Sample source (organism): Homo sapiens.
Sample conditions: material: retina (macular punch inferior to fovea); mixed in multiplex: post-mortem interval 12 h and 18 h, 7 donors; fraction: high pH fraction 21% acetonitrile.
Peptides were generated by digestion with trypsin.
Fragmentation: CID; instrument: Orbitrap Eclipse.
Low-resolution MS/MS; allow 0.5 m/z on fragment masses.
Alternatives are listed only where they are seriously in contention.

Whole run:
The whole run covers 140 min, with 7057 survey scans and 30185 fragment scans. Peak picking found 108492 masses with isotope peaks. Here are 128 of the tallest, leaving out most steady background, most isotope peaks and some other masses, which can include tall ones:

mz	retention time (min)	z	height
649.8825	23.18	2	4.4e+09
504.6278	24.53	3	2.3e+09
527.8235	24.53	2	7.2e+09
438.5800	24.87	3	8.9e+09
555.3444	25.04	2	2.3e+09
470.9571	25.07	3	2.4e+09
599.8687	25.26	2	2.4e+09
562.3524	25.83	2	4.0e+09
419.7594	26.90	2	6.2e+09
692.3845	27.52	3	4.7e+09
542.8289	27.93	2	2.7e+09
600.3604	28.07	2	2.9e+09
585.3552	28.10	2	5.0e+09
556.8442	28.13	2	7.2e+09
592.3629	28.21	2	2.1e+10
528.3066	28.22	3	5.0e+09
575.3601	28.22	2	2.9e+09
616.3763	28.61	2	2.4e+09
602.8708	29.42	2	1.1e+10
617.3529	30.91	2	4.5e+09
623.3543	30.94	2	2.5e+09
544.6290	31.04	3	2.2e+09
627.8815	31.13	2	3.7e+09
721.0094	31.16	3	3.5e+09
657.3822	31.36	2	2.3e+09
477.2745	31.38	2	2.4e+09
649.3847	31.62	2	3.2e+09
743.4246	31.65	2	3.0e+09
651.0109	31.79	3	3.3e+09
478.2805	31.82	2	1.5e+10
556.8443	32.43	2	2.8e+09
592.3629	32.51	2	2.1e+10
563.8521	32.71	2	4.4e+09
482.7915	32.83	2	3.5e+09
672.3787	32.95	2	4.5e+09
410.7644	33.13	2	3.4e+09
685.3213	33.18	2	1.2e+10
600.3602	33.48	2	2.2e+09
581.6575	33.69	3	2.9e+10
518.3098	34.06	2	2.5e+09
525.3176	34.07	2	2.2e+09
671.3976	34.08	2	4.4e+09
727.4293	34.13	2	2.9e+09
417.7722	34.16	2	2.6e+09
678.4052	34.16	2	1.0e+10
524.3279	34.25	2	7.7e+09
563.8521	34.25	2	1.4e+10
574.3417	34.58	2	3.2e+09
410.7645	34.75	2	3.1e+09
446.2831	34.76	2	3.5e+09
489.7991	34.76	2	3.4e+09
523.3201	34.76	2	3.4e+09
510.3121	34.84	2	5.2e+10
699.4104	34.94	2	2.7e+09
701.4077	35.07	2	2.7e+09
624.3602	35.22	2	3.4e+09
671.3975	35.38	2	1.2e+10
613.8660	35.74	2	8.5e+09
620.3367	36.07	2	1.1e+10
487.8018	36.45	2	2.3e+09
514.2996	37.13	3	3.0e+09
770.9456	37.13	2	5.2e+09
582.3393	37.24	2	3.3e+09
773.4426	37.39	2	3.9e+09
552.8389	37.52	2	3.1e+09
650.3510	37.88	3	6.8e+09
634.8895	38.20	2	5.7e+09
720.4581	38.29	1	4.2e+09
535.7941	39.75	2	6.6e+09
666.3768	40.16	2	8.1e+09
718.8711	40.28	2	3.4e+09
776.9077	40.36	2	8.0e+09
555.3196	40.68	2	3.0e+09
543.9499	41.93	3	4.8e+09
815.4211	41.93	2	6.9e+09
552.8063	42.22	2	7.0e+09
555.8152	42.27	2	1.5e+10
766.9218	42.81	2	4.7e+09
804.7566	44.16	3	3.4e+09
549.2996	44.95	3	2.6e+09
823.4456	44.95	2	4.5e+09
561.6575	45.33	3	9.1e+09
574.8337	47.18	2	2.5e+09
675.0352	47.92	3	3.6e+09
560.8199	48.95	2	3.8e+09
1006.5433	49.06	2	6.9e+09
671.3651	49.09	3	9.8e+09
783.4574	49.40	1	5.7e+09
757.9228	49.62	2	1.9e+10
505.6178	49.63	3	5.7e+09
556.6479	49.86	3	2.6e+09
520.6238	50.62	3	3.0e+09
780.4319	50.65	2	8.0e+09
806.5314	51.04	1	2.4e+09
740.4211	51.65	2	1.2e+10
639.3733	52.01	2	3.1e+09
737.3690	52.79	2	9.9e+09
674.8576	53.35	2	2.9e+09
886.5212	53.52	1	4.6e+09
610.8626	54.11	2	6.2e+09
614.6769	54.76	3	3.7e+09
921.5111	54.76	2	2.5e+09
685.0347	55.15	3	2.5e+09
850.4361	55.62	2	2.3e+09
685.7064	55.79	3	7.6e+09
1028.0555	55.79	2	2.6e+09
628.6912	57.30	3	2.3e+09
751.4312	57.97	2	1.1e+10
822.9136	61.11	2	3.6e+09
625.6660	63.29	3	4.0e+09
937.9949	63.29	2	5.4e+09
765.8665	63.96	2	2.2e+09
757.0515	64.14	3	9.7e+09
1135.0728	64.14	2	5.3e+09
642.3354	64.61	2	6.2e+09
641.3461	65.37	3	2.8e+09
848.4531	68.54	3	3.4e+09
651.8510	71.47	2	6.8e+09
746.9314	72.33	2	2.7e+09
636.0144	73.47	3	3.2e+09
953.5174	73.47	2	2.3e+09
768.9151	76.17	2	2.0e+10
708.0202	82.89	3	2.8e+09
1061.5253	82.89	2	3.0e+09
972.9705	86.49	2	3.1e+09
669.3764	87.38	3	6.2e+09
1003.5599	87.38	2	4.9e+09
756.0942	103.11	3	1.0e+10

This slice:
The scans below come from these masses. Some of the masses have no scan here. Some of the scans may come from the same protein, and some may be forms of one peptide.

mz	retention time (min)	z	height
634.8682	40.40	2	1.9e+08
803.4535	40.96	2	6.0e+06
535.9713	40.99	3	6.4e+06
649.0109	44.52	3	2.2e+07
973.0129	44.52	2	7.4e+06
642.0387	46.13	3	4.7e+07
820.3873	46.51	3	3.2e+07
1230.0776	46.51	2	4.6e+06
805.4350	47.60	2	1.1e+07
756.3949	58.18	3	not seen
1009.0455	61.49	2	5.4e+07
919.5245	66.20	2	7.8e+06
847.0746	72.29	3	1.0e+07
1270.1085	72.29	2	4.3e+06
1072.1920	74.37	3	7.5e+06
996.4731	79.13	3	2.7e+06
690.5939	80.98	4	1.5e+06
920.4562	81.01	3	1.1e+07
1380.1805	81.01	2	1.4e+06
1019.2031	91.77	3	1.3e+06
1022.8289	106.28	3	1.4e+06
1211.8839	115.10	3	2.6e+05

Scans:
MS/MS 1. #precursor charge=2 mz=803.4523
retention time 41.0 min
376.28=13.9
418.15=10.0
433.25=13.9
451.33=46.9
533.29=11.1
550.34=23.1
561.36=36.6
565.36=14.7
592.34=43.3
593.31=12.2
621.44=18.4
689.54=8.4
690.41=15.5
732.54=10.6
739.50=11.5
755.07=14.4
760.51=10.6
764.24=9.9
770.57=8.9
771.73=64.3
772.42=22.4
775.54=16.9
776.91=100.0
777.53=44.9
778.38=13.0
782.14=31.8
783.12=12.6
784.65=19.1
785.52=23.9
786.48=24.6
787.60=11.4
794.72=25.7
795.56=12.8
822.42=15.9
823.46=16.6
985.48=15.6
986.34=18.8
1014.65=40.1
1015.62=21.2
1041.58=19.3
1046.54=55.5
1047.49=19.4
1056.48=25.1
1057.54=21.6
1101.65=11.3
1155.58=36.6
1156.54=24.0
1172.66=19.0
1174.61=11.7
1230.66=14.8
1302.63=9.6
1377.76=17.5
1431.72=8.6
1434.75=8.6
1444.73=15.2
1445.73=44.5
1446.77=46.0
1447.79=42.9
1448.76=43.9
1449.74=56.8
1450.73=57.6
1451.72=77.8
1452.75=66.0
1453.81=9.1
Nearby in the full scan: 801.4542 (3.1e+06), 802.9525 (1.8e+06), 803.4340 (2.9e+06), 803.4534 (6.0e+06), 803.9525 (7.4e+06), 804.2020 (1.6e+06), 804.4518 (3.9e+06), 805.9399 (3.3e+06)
Top candidate: [+304.2071]-ATDTEYAVK[+304.2071]
Conf.: firm, 99%
Runners-up: none close
Source protein: Ribosomal protein S6 kinase alpha-2 (RPS6KA2, Q15349)
Explained peaks: 376.28 = b1, 433.25 = y1-H2O, 451.33 = y1, 550.34 = y2, 565.36 = y7^2, 592.34 = b3, 593.31 = b3 iso1, 621.44 = y3, 794.72 = p-H2O^2, 822.42 = b5, 985.48 = b6, 1014.65 = y6, 1015.62 = y6 iso1, 1056.48 = b7, 1155.58 = b8, 1156.54 = b8 iso1, 1230.66 = y8

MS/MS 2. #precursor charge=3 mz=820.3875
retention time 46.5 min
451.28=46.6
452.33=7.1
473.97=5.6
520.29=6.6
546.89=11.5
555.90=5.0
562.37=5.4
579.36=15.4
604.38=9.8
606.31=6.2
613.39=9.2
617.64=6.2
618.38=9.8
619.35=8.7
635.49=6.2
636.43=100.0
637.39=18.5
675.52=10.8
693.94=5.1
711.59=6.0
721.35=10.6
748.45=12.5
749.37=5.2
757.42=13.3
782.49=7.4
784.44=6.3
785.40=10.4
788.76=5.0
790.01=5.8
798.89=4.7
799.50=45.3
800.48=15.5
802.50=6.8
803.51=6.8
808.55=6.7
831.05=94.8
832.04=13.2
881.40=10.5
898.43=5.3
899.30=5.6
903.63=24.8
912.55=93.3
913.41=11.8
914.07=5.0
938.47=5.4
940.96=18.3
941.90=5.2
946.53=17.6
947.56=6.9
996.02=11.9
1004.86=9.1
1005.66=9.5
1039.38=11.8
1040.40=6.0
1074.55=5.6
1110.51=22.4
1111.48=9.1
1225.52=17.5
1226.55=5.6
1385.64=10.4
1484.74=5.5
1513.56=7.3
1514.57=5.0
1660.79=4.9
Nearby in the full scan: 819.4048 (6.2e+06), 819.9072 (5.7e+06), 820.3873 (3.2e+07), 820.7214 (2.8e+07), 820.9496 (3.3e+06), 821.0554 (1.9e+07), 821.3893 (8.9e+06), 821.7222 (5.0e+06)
Top candidate: [+304.2071]-ATEDC[+57.0215]GTADC[+57.0215]QFYGQK[+304.2071]
Conf.: firm, 99%
Runners-up: none close
Source protein: Zinc finger protein castor homolog 1 (CASZ1, Q86V15)
Explained peaks: 451.28 = y1, 452.33 = y1 iso1, 473.97 = y5^2, 546.89 = b8-H2O^2, 555.90 = b8^2, 562.37 = y2-NH3, 579.36 = y2, 604.38 = b9-H2O^2, 606.31 = b3, 613.39 = b9^2, 618.38 = y3-H2O, 636.43 = y3, 637.39 = y3 iso1, 675.52 = y8^2, 721.35 = b4, 748.45 = b11-H2O^2, 757.42 = b11^2, 782.49 = y4-NH3, 790.01 = y11^2, 799.50 = y4, 800.48 = y4 iso1, 831.05 = b12^2, 881.40 = b5, 903.63 = b13-H2O^2, 912.55 = b13^2, 938.47 = b6, 940.96 = b14^2, 946.53 = y5, 947.56 = y5 iso1, 996.02 = b15-H2O^2, 1004.86 = b15^2, 1039.38 = b7, 1040.40 = b7 iso1, 1074.55 = y6, 1110.51 = b8, 1111.48 = b8 iso1, 1225.52 = b9, 1226.55 = b9 iso1, 1385.64 = b10, 1513.56 = b11, 1514.57 = b11 iso1, 1660.79 = b12

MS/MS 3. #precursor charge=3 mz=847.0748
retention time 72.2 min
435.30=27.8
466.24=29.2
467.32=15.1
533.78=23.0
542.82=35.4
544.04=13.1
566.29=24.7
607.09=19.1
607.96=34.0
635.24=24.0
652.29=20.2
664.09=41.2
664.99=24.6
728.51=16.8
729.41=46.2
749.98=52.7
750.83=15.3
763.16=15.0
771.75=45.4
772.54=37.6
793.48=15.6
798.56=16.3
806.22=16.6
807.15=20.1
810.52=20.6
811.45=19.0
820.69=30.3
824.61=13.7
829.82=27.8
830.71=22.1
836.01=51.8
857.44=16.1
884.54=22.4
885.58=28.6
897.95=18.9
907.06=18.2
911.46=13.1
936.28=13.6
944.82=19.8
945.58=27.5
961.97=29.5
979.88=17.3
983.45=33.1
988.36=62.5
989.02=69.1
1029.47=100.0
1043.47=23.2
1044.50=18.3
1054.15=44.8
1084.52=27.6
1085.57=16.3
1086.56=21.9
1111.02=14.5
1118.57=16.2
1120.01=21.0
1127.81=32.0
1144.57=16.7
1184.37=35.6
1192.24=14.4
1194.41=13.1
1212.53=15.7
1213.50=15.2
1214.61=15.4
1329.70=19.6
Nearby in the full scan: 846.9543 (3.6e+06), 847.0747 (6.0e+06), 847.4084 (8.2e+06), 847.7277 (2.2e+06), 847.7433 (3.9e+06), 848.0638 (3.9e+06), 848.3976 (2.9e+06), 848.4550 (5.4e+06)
Top candidate: [+304.2071]-QM[+15.9949]DEFIEIQSSTGTWYQR
Conf.: firm, 99%
Runners-up: none close
Source protein: Synaptic vesicle glycoprotein 2B (SV2B, Q7L1I2)
Explained peaks: 466.24 = y3, 635.24 = y4-NH3, 652.29 = y4, 664.09 = y11^2, 728.51 = y12^2, 771.75 = b10^2, 810.52 = y6, 911.46 = y7, 944.82 = b14^2, 1054.15 = y17^2, 1084.52 = b6

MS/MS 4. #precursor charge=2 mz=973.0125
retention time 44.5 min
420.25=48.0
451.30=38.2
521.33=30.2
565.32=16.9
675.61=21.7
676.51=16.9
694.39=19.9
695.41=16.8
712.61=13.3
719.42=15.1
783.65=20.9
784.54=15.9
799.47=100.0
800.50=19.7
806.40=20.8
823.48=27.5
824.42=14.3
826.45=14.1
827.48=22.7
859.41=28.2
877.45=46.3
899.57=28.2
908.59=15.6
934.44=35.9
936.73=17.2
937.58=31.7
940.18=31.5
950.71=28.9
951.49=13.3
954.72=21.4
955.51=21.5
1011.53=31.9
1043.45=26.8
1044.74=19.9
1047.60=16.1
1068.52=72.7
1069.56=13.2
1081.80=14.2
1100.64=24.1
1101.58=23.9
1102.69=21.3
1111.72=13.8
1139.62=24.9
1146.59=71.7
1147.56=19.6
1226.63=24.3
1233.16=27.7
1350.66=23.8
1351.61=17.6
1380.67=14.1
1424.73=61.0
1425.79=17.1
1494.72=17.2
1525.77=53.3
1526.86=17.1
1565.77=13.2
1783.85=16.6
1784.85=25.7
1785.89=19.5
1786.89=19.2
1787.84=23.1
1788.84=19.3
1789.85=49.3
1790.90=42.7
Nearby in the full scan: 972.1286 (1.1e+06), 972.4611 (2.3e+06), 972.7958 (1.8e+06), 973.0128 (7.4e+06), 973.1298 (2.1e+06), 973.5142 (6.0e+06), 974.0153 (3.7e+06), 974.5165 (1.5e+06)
Top candidate: [+304.2071]-DTPTSAGPN[+0.9840]SFNK[+304.2071]
Conf.: firm, 99%
Runners-up: none close
Source protein: PEST proteolytic signal-containing nuclear protein (PCNP, Q8WW12)
Explained peaks: 420.25 = b1, 451.30 = y1, 521.33 = b2, 565.32 = y2, 694.39 = y3-H2O, 719.42 = b4, 799.47 = y4, 800.50 = y4 iso1, 806.40 = b5, 859.41 = b6-H2O, 877.45 = b6, 934.44 = b7, 1011.53 = y6, 1068.52 = y7, 1069.56 = y7 iso1, 1139.62 = y8, 1146.59 = b9, 1147.56 = b9 iso1, 1226.63 = y9, 1380.67 = b11, 1424.73 = y11, 1425.79 = y11 iso1, 1494.72 = b12, 1525.77 = y12, 1526.86 = y12 iso1

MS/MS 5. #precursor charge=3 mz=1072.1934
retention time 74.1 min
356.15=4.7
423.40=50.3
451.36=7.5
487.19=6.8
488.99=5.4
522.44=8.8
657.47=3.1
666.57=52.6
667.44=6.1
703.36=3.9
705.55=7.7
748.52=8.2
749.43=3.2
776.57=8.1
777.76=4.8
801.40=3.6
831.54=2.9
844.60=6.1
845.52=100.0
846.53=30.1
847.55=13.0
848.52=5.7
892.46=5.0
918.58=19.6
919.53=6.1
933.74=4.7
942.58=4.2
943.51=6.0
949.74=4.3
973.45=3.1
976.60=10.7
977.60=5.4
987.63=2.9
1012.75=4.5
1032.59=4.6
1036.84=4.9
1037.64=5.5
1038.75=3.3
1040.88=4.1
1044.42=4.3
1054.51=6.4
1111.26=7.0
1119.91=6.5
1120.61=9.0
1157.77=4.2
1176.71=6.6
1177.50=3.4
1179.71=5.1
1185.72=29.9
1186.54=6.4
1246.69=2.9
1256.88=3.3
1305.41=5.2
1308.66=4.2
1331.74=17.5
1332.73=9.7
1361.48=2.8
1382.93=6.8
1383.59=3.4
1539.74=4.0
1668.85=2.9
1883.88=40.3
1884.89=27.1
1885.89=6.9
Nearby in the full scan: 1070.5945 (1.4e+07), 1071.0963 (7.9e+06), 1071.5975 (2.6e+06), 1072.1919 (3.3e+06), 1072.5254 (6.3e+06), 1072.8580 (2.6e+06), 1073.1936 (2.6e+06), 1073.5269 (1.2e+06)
Top candidate: [+304.2071]-TLSVAAAFNEDEDSEPEEMPPEAK[+304.2071]
Conf.: firm, 99%
Runners-up: none close
Source protein: PEST proteolytic signal-containing nuclear protein (PCNP, Q8WW12)
Explained peaks: 423.40 = y5^2, 451.36 = y1, 488.99 = y6^2, 522.44 = y2, 666.57 = y9^2, 705.55 = b4, 748.52 = y4, 749.43 = y4 iso1, 776.57 = b5, 777.76 = b5 iso1, 845.52 = y5, 846.53 = y5 iso1, 918.58 = b7, 919.53 = b7 iso1, 942.58 = b15^2, 976.60 = y6, 977.60 = y6 iso1, 1037.64 = a8, 1179.71 = b9, 1185.72 = b19^2, 1246.69 = y20-H2O^2, 1305.41 = y21^2, 1308.66 = b10, 1331.74 = y9, 1332.73 = y9 iso1, 1883.88 = b15, 1884.89 = b15 iso1

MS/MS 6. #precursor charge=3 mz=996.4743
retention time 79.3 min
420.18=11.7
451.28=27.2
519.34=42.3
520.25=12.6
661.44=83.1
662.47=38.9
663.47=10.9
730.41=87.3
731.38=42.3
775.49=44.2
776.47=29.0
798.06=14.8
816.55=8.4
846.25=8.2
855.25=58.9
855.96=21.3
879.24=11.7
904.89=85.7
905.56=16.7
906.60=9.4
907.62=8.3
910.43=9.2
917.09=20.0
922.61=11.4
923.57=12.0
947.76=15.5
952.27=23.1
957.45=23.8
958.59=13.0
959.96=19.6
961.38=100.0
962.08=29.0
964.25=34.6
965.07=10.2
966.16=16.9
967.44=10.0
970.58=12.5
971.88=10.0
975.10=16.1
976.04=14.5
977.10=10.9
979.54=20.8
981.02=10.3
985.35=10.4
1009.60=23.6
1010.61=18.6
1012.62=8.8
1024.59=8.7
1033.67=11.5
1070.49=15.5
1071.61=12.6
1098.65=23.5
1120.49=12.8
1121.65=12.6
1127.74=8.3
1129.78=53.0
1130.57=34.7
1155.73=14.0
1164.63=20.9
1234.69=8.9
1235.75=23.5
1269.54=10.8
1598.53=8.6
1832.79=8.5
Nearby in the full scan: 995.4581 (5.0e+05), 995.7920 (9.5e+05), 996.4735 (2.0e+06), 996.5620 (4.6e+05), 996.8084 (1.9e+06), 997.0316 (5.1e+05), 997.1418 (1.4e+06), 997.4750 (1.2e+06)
Top candidate: [+304.2071]-DVPNPN[+0.9840]QDDDDDEGFSFNPLK[+304.2071]
Conf.: speculative, 35%
Runners-up: [+304.2071]-DVPN[+0.9840]PNQDDDDDEGFSFNPLK[+304.2071] [speculative, 25%]; [+304.2071]-DVPNPNQDDDDDEGFSFN[+0.9840]PLK[+304.2071] [speculative, 10%]; [+304.2071]-DVPNPNQ[+0.9840]DDDDDEGFSFNPLK[+304.2071] [speculative, 10%]
Source protein: Nuclear cap-binding protein subunit 1 (NCBP1, Q09161), if the peptide is right
Explained peaks, taking the likeliest candidate: 420.18 = b1, 451.28 = y1, 519.34 = b2, 520.25 = b2 iso1, 661.44 = y3, 662.47 = y3 iso1, 730.41 = b4, 731.38 = b4 iso1, 775.49 = y4, 905.56 = y5-NH3, 906.60 = y5-NH3 iso1, 922.61 = y5, 981.02 = b15-H2O^2, 1009.60 = y6, 1010.61 = y6 iso1, 1024.59 = b16-H2O^2, 1033.67 = b16^2, 1070.49 = b7, 1071.61 = b7 iso1, 1120.49 = y17-H2O^2, 1129.78 = y17^2, 1269.54 = b20^2

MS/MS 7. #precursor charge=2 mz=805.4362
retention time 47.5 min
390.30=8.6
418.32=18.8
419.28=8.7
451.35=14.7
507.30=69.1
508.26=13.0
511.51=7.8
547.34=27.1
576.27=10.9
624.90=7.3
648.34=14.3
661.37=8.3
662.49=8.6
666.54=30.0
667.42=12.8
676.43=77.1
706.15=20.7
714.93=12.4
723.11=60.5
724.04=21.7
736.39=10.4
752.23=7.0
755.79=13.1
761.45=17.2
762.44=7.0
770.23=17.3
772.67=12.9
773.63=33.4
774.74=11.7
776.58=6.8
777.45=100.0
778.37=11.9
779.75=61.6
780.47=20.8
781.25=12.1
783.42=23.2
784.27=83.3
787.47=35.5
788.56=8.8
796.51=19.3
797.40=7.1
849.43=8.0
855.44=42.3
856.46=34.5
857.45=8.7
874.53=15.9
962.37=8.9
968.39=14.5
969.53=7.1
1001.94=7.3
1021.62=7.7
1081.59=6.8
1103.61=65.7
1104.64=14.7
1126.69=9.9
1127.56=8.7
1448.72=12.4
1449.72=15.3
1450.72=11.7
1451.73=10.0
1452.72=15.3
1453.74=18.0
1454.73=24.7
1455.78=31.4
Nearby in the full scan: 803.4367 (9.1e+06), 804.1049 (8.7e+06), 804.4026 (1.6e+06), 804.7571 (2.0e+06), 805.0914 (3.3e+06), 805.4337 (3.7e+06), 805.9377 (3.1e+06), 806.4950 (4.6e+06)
Top candidate: [+304.2071]-NTQLINDGFQR
Conf.: good, 95%
Runners-up: none close
Source protein: Zinc finger protein castor homolog 1 (CASZ1, Q86V15)
Explained peaks: 507.30 = y4, 508.26 = y4 iso1, 648.34 = b3, 736.39 = y6, 761.45 = b4, 762.44 = b4 iso1, 796.51 = p-H2O^2, 849.43 = y7, 874.53 = b5, 962.37 = y8, 1103.61 = b7, 1104.64 = b7 iso1

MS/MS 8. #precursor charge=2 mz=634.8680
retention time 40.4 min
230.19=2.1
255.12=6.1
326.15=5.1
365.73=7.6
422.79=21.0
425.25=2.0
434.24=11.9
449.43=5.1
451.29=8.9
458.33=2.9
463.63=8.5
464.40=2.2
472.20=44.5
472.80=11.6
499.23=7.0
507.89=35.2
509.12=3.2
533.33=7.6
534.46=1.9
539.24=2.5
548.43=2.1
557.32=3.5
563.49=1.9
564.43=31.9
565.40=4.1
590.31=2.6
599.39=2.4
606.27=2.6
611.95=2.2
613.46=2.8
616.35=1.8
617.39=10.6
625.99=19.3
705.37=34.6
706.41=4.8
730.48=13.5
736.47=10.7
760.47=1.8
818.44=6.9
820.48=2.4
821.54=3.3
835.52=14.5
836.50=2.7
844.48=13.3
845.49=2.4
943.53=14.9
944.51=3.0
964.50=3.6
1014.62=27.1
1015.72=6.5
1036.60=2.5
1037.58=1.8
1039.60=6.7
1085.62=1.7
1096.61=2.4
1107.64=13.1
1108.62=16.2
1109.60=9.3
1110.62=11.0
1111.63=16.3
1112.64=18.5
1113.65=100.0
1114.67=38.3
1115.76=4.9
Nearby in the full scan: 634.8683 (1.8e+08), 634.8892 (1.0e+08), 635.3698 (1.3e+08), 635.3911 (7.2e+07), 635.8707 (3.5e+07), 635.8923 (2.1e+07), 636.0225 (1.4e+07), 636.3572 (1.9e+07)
Top candidate: [+304.2071]-GSPAINVAVH
Conf.: firm, 99%
Runners-up: none close
Source protein: Transthyretin (TTR, P02766)
Explained peaks: 255.12 = y2, 326.15 = y3, 425.25 = y4, 449.43 = b2, 539.24 = y5, 599.39 = b4-H2O, 617.39 = b4, 625.99 = p-H2O^2, 730.48 = b5, 820.48 = y8, 844.48 = b6, 845.49 = b6 iso1, 943.53 = b7, 944.51 = b7 iso1, 1014.62 = b8, 1015.72 = b8 iso1, 1096.61 = b9-NH3, 1113.65 = b9, 1114.67 = b9 iso1

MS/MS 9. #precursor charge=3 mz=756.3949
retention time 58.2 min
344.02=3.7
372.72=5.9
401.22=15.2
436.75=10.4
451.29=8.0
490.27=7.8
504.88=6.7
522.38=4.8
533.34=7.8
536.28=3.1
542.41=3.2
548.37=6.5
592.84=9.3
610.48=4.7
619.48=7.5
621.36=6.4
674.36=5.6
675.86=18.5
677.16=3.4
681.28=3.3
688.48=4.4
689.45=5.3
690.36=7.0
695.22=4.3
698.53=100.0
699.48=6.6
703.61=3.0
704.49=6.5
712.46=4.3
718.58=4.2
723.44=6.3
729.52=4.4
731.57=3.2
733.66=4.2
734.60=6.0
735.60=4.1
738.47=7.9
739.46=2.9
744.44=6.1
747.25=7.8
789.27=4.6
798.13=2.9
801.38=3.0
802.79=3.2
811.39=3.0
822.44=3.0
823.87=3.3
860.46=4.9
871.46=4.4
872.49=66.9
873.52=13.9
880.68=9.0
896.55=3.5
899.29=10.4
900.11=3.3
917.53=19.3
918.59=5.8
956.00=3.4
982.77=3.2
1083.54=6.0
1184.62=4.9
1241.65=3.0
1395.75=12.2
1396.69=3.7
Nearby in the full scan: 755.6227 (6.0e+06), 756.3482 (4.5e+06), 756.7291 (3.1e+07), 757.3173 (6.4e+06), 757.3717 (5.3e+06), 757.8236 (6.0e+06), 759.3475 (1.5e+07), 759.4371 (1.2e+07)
Top candidate: [+304.2071]-GGGGPGGGAPGGPGLGLGSLGEER
Conf.: firm, 99%
Runners-up: none close
Source protein: Neuroligin-2 (NLGN2, Q8NFZ4)
Explained peaks: 401.22 = b2-H2O or b8^2, 436.75 = b9^2, 490.27 = y4, 533.34 = b4, 542.41 = b12^2, 592.84 = y12^2, 619.48 = b14^2, 621.36 = y13^2, 675.86 = b15^2, 690.36 = y6, 698.53 = y15^2, 704.49 = b16^2, 744.44 = b7, 801.38 = b8, 860.46 = y8, 872.49 = b9, 873.52 = b9 iso1, 880.68 = b20-H2O^2, 896.55 = y21^2, 917.53 = y9, 918.59 = y9 iso1, 1083.54 = b12, 1184.62 = y12, 1241.65 = y13, 1395.75 = y15, 1396.69 = y15 iso1

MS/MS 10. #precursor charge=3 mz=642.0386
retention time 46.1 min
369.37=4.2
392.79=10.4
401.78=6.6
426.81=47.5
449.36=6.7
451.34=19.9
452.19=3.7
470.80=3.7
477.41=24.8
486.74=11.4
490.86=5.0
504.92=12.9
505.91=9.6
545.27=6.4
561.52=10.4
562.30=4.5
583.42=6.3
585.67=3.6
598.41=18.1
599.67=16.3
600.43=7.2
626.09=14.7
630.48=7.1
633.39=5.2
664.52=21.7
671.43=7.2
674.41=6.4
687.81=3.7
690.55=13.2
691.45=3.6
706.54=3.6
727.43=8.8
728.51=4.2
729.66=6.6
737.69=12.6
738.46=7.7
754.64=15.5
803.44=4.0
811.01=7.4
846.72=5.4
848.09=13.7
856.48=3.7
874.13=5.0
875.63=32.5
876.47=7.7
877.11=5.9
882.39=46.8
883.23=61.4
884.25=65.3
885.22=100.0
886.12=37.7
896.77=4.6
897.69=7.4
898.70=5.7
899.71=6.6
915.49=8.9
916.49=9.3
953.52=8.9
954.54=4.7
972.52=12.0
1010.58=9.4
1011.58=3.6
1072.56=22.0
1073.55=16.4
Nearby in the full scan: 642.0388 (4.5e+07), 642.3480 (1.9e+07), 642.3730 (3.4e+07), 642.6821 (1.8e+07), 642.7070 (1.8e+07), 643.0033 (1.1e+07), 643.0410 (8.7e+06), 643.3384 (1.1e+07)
Top candidate: [+304.2071]-K[+304.2071]DGVLEEQIER
Conf.: firm, 99%
Runners-up: none close
Source protein: Nuclear cap-binding protein subunit 1 (NCBP1, Q09161)
Explained peaks: 426.81 = b2^2, 504.92 = b4^2, 545.27 = y4, 561.52 = b5^2, 626.09 = b6^2, 674.41 = y5, 690.55 = b7^2, 737.69 = b1, 754.64 = b8^2, 803.44 = y6, 811.01 = b9^2, 875.63 = b10^2, 916.49 = y7, 1072.56 = y9, 1073.55 = y9 iso1

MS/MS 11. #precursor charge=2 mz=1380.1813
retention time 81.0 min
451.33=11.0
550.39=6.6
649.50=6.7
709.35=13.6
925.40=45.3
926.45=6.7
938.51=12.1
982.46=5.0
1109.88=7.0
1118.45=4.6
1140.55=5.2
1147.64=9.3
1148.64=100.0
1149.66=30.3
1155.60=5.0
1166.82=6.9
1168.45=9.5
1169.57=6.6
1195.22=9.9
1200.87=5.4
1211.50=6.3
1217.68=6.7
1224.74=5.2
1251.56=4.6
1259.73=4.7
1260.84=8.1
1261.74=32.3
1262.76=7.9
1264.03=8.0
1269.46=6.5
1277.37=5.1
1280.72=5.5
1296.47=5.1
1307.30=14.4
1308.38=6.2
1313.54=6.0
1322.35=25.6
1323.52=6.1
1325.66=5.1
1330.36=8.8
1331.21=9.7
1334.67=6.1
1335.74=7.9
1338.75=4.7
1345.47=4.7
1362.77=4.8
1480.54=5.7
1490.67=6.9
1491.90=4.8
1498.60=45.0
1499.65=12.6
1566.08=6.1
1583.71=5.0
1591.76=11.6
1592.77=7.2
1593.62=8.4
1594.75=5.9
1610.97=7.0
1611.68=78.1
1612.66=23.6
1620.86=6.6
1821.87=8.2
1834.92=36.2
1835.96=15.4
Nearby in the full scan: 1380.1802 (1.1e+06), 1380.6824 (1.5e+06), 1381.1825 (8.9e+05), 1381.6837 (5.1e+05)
Top candidate: [+304.2071]-EC[+57.0215]DTDGWTNDIPIC[+57.0215]EVVK[+304.2071]
Conf.: firm, 99%
Runners-up: none close
Source protein: Complement factor H (CFH, P08603)
Explained peaks: 451.33 = y1, 550.39 = y2, 649.50 = y3, 709.35 = b3, 925.40 = b5, 926.45 = b5 iso1, 938.51 = y5, 982.46 = b6, 1140.55 = a7, 1148.64 = y7, 1149.66 = y7 iso1, 1168.45 = b7, 1169.57 = b7 iso1, 1251.56 = b8-H2O, 1261.74 = y8, 1262.76 = y8 iso1, 1269.46 = b8, 1480.54 = b10-H2O, 1490.67 = y10, 1498.60 = b10, 1499.65 = b10 iso1, 1583.71 = a11, 1591.76 = y11, 1592.77 = y11 iso1, 1593.62 = b11-H2O, 1611.68 = b11, 1612.66 = b11 iso1, 1821.87 = b13, 1834.92 = y13, 1835.96 = y13 iso1

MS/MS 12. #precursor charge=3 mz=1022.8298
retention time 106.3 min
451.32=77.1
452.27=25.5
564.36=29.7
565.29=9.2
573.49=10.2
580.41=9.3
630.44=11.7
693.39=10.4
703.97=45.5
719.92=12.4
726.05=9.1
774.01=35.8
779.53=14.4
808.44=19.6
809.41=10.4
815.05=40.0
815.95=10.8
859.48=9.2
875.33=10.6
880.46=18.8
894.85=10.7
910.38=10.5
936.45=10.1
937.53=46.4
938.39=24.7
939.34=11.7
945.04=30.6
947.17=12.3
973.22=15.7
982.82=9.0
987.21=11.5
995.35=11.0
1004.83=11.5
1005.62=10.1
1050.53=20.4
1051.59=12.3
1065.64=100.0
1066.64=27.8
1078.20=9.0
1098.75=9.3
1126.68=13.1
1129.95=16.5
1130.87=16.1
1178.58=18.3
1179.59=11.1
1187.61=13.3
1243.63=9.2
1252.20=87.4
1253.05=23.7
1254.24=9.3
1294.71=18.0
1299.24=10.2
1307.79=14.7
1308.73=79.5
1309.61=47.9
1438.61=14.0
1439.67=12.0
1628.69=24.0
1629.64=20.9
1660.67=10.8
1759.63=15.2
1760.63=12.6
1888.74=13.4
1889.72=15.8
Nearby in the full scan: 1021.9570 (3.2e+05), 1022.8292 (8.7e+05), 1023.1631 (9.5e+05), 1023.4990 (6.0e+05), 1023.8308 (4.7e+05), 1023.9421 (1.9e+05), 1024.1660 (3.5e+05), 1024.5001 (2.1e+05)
Top candidate: [+304.2071]-FQQDDAHIFC[+47.9847]AMEQIEDEIK[+304.2071]
Conf.: good, 90%
Runners-up: none close
Source protein: Threonine--tRNA ligase 1, cytoplasmic (TARS1, P26639)
Explained peaks: 451.32 = y1, 564.36 = y2, 565.29 = y2 iso1, 580.41 = b2, 630.44 = b8^2, 693.39 = y3, 703.97 = b9^2, 719.92 = y9^2, 779.53 = b10^2, 808.44 = y4, 809.41 = y4 iso1, 815.05 = b11^2, 880.46 = b12^2, 910.38 = a5, 937.53 = y5, 945.04 = b13^2, 1050.53 = y6, 1051.59 = y6 iso1, 1065.64 = b15^2, 1129.95 = b16^2, 1178.58 = y7, 1179.59 = y7 iso1, 1187.61 = b17^2, 1252.20 = b18^2, 1308.73 = b19^2, 1438.61 = y9, 1439.67 = y9 iso1, 1628.69 = b11, 1629.64 = b11 iso1, 1660.67 = y11, 1759.63 = b12, 1760.63 = b12 iso1, 1888.74 = b13, 1889.72 = b13 iso1

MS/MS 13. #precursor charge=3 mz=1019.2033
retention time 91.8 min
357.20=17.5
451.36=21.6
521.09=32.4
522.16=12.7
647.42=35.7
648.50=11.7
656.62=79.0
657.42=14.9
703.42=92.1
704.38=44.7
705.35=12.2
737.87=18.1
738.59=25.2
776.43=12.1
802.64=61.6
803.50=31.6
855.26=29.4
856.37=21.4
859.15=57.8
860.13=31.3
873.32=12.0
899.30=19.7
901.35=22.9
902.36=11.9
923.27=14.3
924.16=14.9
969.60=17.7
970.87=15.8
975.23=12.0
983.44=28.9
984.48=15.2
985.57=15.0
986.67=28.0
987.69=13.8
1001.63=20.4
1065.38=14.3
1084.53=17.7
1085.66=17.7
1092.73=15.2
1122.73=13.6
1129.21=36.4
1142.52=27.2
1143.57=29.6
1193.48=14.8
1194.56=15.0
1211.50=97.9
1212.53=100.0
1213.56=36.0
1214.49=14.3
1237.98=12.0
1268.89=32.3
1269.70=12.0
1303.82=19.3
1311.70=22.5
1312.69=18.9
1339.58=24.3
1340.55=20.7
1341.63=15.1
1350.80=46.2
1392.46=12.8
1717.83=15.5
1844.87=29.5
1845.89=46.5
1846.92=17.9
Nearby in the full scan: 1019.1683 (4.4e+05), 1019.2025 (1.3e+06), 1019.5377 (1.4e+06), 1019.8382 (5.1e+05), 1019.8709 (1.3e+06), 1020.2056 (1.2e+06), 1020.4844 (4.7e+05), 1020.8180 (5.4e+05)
Top candidate: [+304.2071]-AIDVPGQVQVYELQPSNLEADQPLQ
Conf.: good, 90%
Runners-up: none close
Source protein: BAG family molecular chaperone regulator 3 (BAG3, O95817)
Explained peaks: 357.20 = y3, 703.42 = b4, 704.38 = b4 iso1, 802.64 = b12^2, 859.15 = b13^2, 923.27 = b14^2, 1084.53 = b8, 1193.48 = y11-H2O or b19^2, 1194.56 = b9-H2O or y11-NH3, 1211.50 = y11, 1212.53 = b9, 1213.56 = b9 iso1, 1311.70 = b10, 1312.69 = b10 iso1, 1339.58 = y12, 1340.55 = y12 iso1, 1844.87 = b14

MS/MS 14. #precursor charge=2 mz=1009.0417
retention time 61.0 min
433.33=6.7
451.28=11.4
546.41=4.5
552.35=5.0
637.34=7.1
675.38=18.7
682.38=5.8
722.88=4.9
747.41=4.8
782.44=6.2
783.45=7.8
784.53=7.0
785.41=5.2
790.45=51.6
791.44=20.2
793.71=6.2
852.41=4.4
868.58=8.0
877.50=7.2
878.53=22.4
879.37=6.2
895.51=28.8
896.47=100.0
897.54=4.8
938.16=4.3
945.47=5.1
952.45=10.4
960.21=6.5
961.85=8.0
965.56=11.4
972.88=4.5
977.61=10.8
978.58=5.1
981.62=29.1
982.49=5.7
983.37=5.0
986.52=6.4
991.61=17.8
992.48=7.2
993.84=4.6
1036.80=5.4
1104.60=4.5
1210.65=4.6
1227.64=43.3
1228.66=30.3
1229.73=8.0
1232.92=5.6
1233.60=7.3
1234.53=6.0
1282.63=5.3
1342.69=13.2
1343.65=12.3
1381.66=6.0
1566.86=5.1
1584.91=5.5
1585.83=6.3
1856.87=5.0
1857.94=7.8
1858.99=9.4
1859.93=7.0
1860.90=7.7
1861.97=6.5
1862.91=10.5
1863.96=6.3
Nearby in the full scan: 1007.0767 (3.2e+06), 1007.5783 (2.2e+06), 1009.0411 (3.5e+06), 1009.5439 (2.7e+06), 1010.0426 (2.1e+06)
Top candidate: [+304.2071]-QLEN[+0.9840]SLNEFGEK[+304.2071]
Conf.: firm, 98%
Runners-up: none close
Source protein: Threonine--tRNA ligase 1, cytoplasmic (TARS1, P26639)
Explained peaks: 451.28 = y1, 546.41 = b2, 637.34 = y3, 675.38 = b3, 790.45 = b4, 791.44 = b4 iso1, 877.50 = b5, 895.51 = y5-H2O, 896.47 = y5-NH3, 897.54 = y5-NH3 iso1, 1104.60 = b7, 1210.65 = y8-NH3, 1227.64 = y8, 1228.66 = y8 iso1, 1233.60 = b8, 1234.53 = b8 iso1, 1342.69 = y9, 1343.65 = y9 iso1, 1584.91 = y11, 1585.83 = y11 iso1

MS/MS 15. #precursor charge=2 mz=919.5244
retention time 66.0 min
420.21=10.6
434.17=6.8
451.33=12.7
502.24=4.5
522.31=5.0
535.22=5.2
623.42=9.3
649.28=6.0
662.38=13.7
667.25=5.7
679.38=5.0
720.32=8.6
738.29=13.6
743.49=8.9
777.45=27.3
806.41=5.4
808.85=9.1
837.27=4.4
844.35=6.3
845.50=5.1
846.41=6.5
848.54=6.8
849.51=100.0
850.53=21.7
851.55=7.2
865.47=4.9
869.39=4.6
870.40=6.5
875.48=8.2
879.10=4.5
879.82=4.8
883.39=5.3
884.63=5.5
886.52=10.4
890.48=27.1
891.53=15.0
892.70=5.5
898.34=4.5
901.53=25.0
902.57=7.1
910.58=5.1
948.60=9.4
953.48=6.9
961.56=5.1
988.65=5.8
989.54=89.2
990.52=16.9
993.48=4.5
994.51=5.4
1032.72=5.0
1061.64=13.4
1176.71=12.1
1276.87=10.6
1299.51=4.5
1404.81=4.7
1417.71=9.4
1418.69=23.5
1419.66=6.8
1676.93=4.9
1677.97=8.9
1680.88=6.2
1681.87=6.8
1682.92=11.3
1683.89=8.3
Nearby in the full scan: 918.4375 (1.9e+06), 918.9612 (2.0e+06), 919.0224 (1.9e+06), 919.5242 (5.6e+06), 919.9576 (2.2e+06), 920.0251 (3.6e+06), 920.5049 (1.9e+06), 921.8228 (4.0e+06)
Top candidate: [+304.2071]-ELDDLVPETAK[+304.2071]
Conf.: firm, 99%
Runners-up: none close
Source protein: Isoform 2 of SWI/SNF complex subunit SMARCC2 (SMARCC2, Q8TAQ2-2)
Explained peaks: 434.17 = b1, 451.33 = y1, 522.31 = y2, 623.42 = y3, 662.38 = b3, 777.45 = b4, 849.51 = y5, 850.53 = y5 iso1, 890.48 = b5, 891.53 = b5 iso1, 910.58 = p-H2O^2, 948.60 = y6, 961.56 = a6, 989.54 = b6, 990.52 = b6 iso1, 1061.64 = y7, 1176.71 = y8, 1404.81 = y10

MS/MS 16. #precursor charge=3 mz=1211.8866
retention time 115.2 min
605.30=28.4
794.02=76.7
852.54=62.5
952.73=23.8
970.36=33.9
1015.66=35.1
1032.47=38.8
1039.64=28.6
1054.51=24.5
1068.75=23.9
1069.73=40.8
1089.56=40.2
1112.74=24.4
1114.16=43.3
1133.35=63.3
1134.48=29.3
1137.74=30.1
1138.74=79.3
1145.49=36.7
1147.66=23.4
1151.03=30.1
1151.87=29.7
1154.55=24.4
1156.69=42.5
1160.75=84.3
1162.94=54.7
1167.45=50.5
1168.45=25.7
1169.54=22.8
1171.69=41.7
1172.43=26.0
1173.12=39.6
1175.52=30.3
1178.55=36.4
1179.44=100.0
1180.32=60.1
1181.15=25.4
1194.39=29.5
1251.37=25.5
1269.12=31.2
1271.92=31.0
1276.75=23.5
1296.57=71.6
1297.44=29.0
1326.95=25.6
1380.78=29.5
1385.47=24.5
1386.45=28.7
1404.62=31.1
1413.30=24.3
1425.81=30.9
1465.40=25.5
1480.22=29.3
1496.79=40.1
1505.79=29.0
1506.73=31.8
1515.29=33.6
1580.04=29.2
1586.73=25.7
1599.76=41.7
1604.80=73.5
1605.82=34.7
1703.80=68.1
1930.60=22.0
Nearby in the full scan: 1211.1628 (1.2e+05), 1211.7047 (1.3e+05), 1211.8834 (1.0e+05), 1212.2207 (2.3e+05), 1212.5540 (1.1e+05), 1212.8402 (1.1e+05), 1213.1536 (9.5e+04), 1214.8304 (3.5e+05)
Top candidate: [+304.2071]-GDPGSLEEWETVVGDDFSLYYDSYSVDER
Conf.: good, 90%
Runners-up: none close
Source protein: Histone-lysine N-methyltransferase EHMT2 (EHMT2, Q96KQ7)
Explained peaks: 605.30 = y5, 970.36 = y8, 1015.66 = y17^2, 1069.73 = b17^2, 1089.56 = b8, 1133.35 = y9, 1134.48 = y9 iso1, 1160.75 = b19-H2O^2, 1251.37 = b20^2, 1296.57 = y10, 1297.44 = y10 iso1, 1404.62 = b10, 1496.79 = y12, 1505.79 = b11, 1515.29 = b24^2, 1586.73 = b12-H2O, 1604.80 = b12, 1605.82 = b12 iso1, 1703.80 = b13

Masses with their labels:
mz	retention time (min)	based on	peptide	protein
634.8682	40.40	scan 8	[+304.2071]-GSPAINVAVH	TTR
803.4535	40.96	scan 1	[+304.2071]-ATDTEYAVK[+304.2071]	RPS6KA2
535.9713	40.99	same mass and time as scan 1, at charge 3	[+304.2071]-ATDTEYAVK[+304.2071]	RPS6KA2
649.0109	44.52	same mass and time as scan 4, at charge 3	[+304.2071]-DTPTSAGPN[+0.9840]SFNK[+304.2071]	PCNP
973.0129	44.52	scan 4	[+304.2071]-DTPTSAGPN[+0.9840]SFNK[+304.2071]	PCNP
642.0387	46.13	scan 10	[+304.2071]-K[+304.2071]DGVLEEQIER	NCBP1
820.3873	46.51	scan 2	[+304.2071]-ATEDC[+57.0215]GTADC[+57.0215]QFYGQK[+304.2071]	CASZ1
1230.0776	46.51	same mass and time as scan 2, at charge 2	[+304.2071]-ATEDC[+57.0215]GTADC[+57.0215]QFYGQK[+304.2071]	CASZ1
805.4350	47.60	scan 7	[+304.2071]-NTQLINDGFQR	CASZ1
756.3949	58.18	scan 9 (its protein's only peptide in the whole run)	[+304.2071]-GGGGPGGGAPGGPGLGLGSLGEER	NLGN2 (rests on one peptide)
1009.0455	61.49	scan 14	[+304.2071]-QLEN[+0.9840]SLNEFGEK[+304.2071]	TARS1
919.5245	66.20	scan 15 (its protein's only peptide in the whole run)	[+304.2071]-ELDDLVPETAK[+304.2071]	SMARCC2 (rests on one peptide)
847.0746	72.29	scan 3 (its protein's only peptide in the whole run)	[+304.2071]-QM[+15.9949]DEFIEIQSSTGTWYQR	SV2B (rests on one peptide)
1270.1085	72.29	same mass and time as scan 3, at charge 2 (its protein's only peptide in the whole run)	[+304.2071]-QM[+15.9949]DEFIEIQSSTGTWYQR	SV2B (rests on one peptide)
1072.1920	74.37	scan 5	[+304.2071]-TLSVAAAFNEDEDSEPEEMPPEAK[+304.2071]	PCNP
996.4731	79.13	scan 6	[+304.2071]-DVPNPN[+0.9840]QDDDDDEGFSFNPLK[+304.2071] (only a guess)	NCBP1, if the peptide is right
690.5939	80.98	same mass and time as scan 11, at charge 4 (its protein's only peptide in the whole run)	[+304.2071]-EC[+57.0215]DTDGWTNDIPIC[+57.0215]EVVK[+304.2071]	CFH (rests on one peptide)
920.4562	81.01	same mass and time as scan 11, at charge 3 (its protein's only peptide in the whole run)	[+304.2071]-EC[+57.0215]DTDGWTNDIPIC[+57.0215]EVVK[+304.2071]	CFH (rests on one peptide)
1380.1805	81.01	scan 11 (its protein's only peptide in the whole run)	[+304.2071]-EC[+57.0215]DTDGWTNDIPIC[+57.0215]EVVK[+304.2071]	CFH (rests on one peptide)
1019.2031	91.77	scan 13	[+304.2071]-AIDVPGQVQVYELQPSNLEADQPLQ	BAG3
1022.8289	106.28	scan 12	[+304.2071]-FQQDDAHIFC[+47.9847]AMEQIEDEIK[+304.2071]	TARS1
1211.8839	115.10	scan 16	[+304.2071]-GDPGSLEEWETVVGDDFSLYYDSYSVDER	EHMT2

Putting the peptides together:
- Scans 2 and 7: 2 peptides of Zinc finger protein castor homolog 1 (CASZ1, Q86V15). These scans cover residues 578-588 and 591-606 of its 1759 residues.
- Scans 4 and 5: 2 peptides of PEST proteolytic signal-containing nuclear protein (PCNP, Q8WW12). These scans cover residues 106-129 and 138-150 of its 178 residues.
- Scans 12 and 14: 2 peptides of Threonine--tRNA ligase 1, cytoplasmic (TARS1, P26639). These scans cover residues 458-477 and 518-529 of its 723 residues.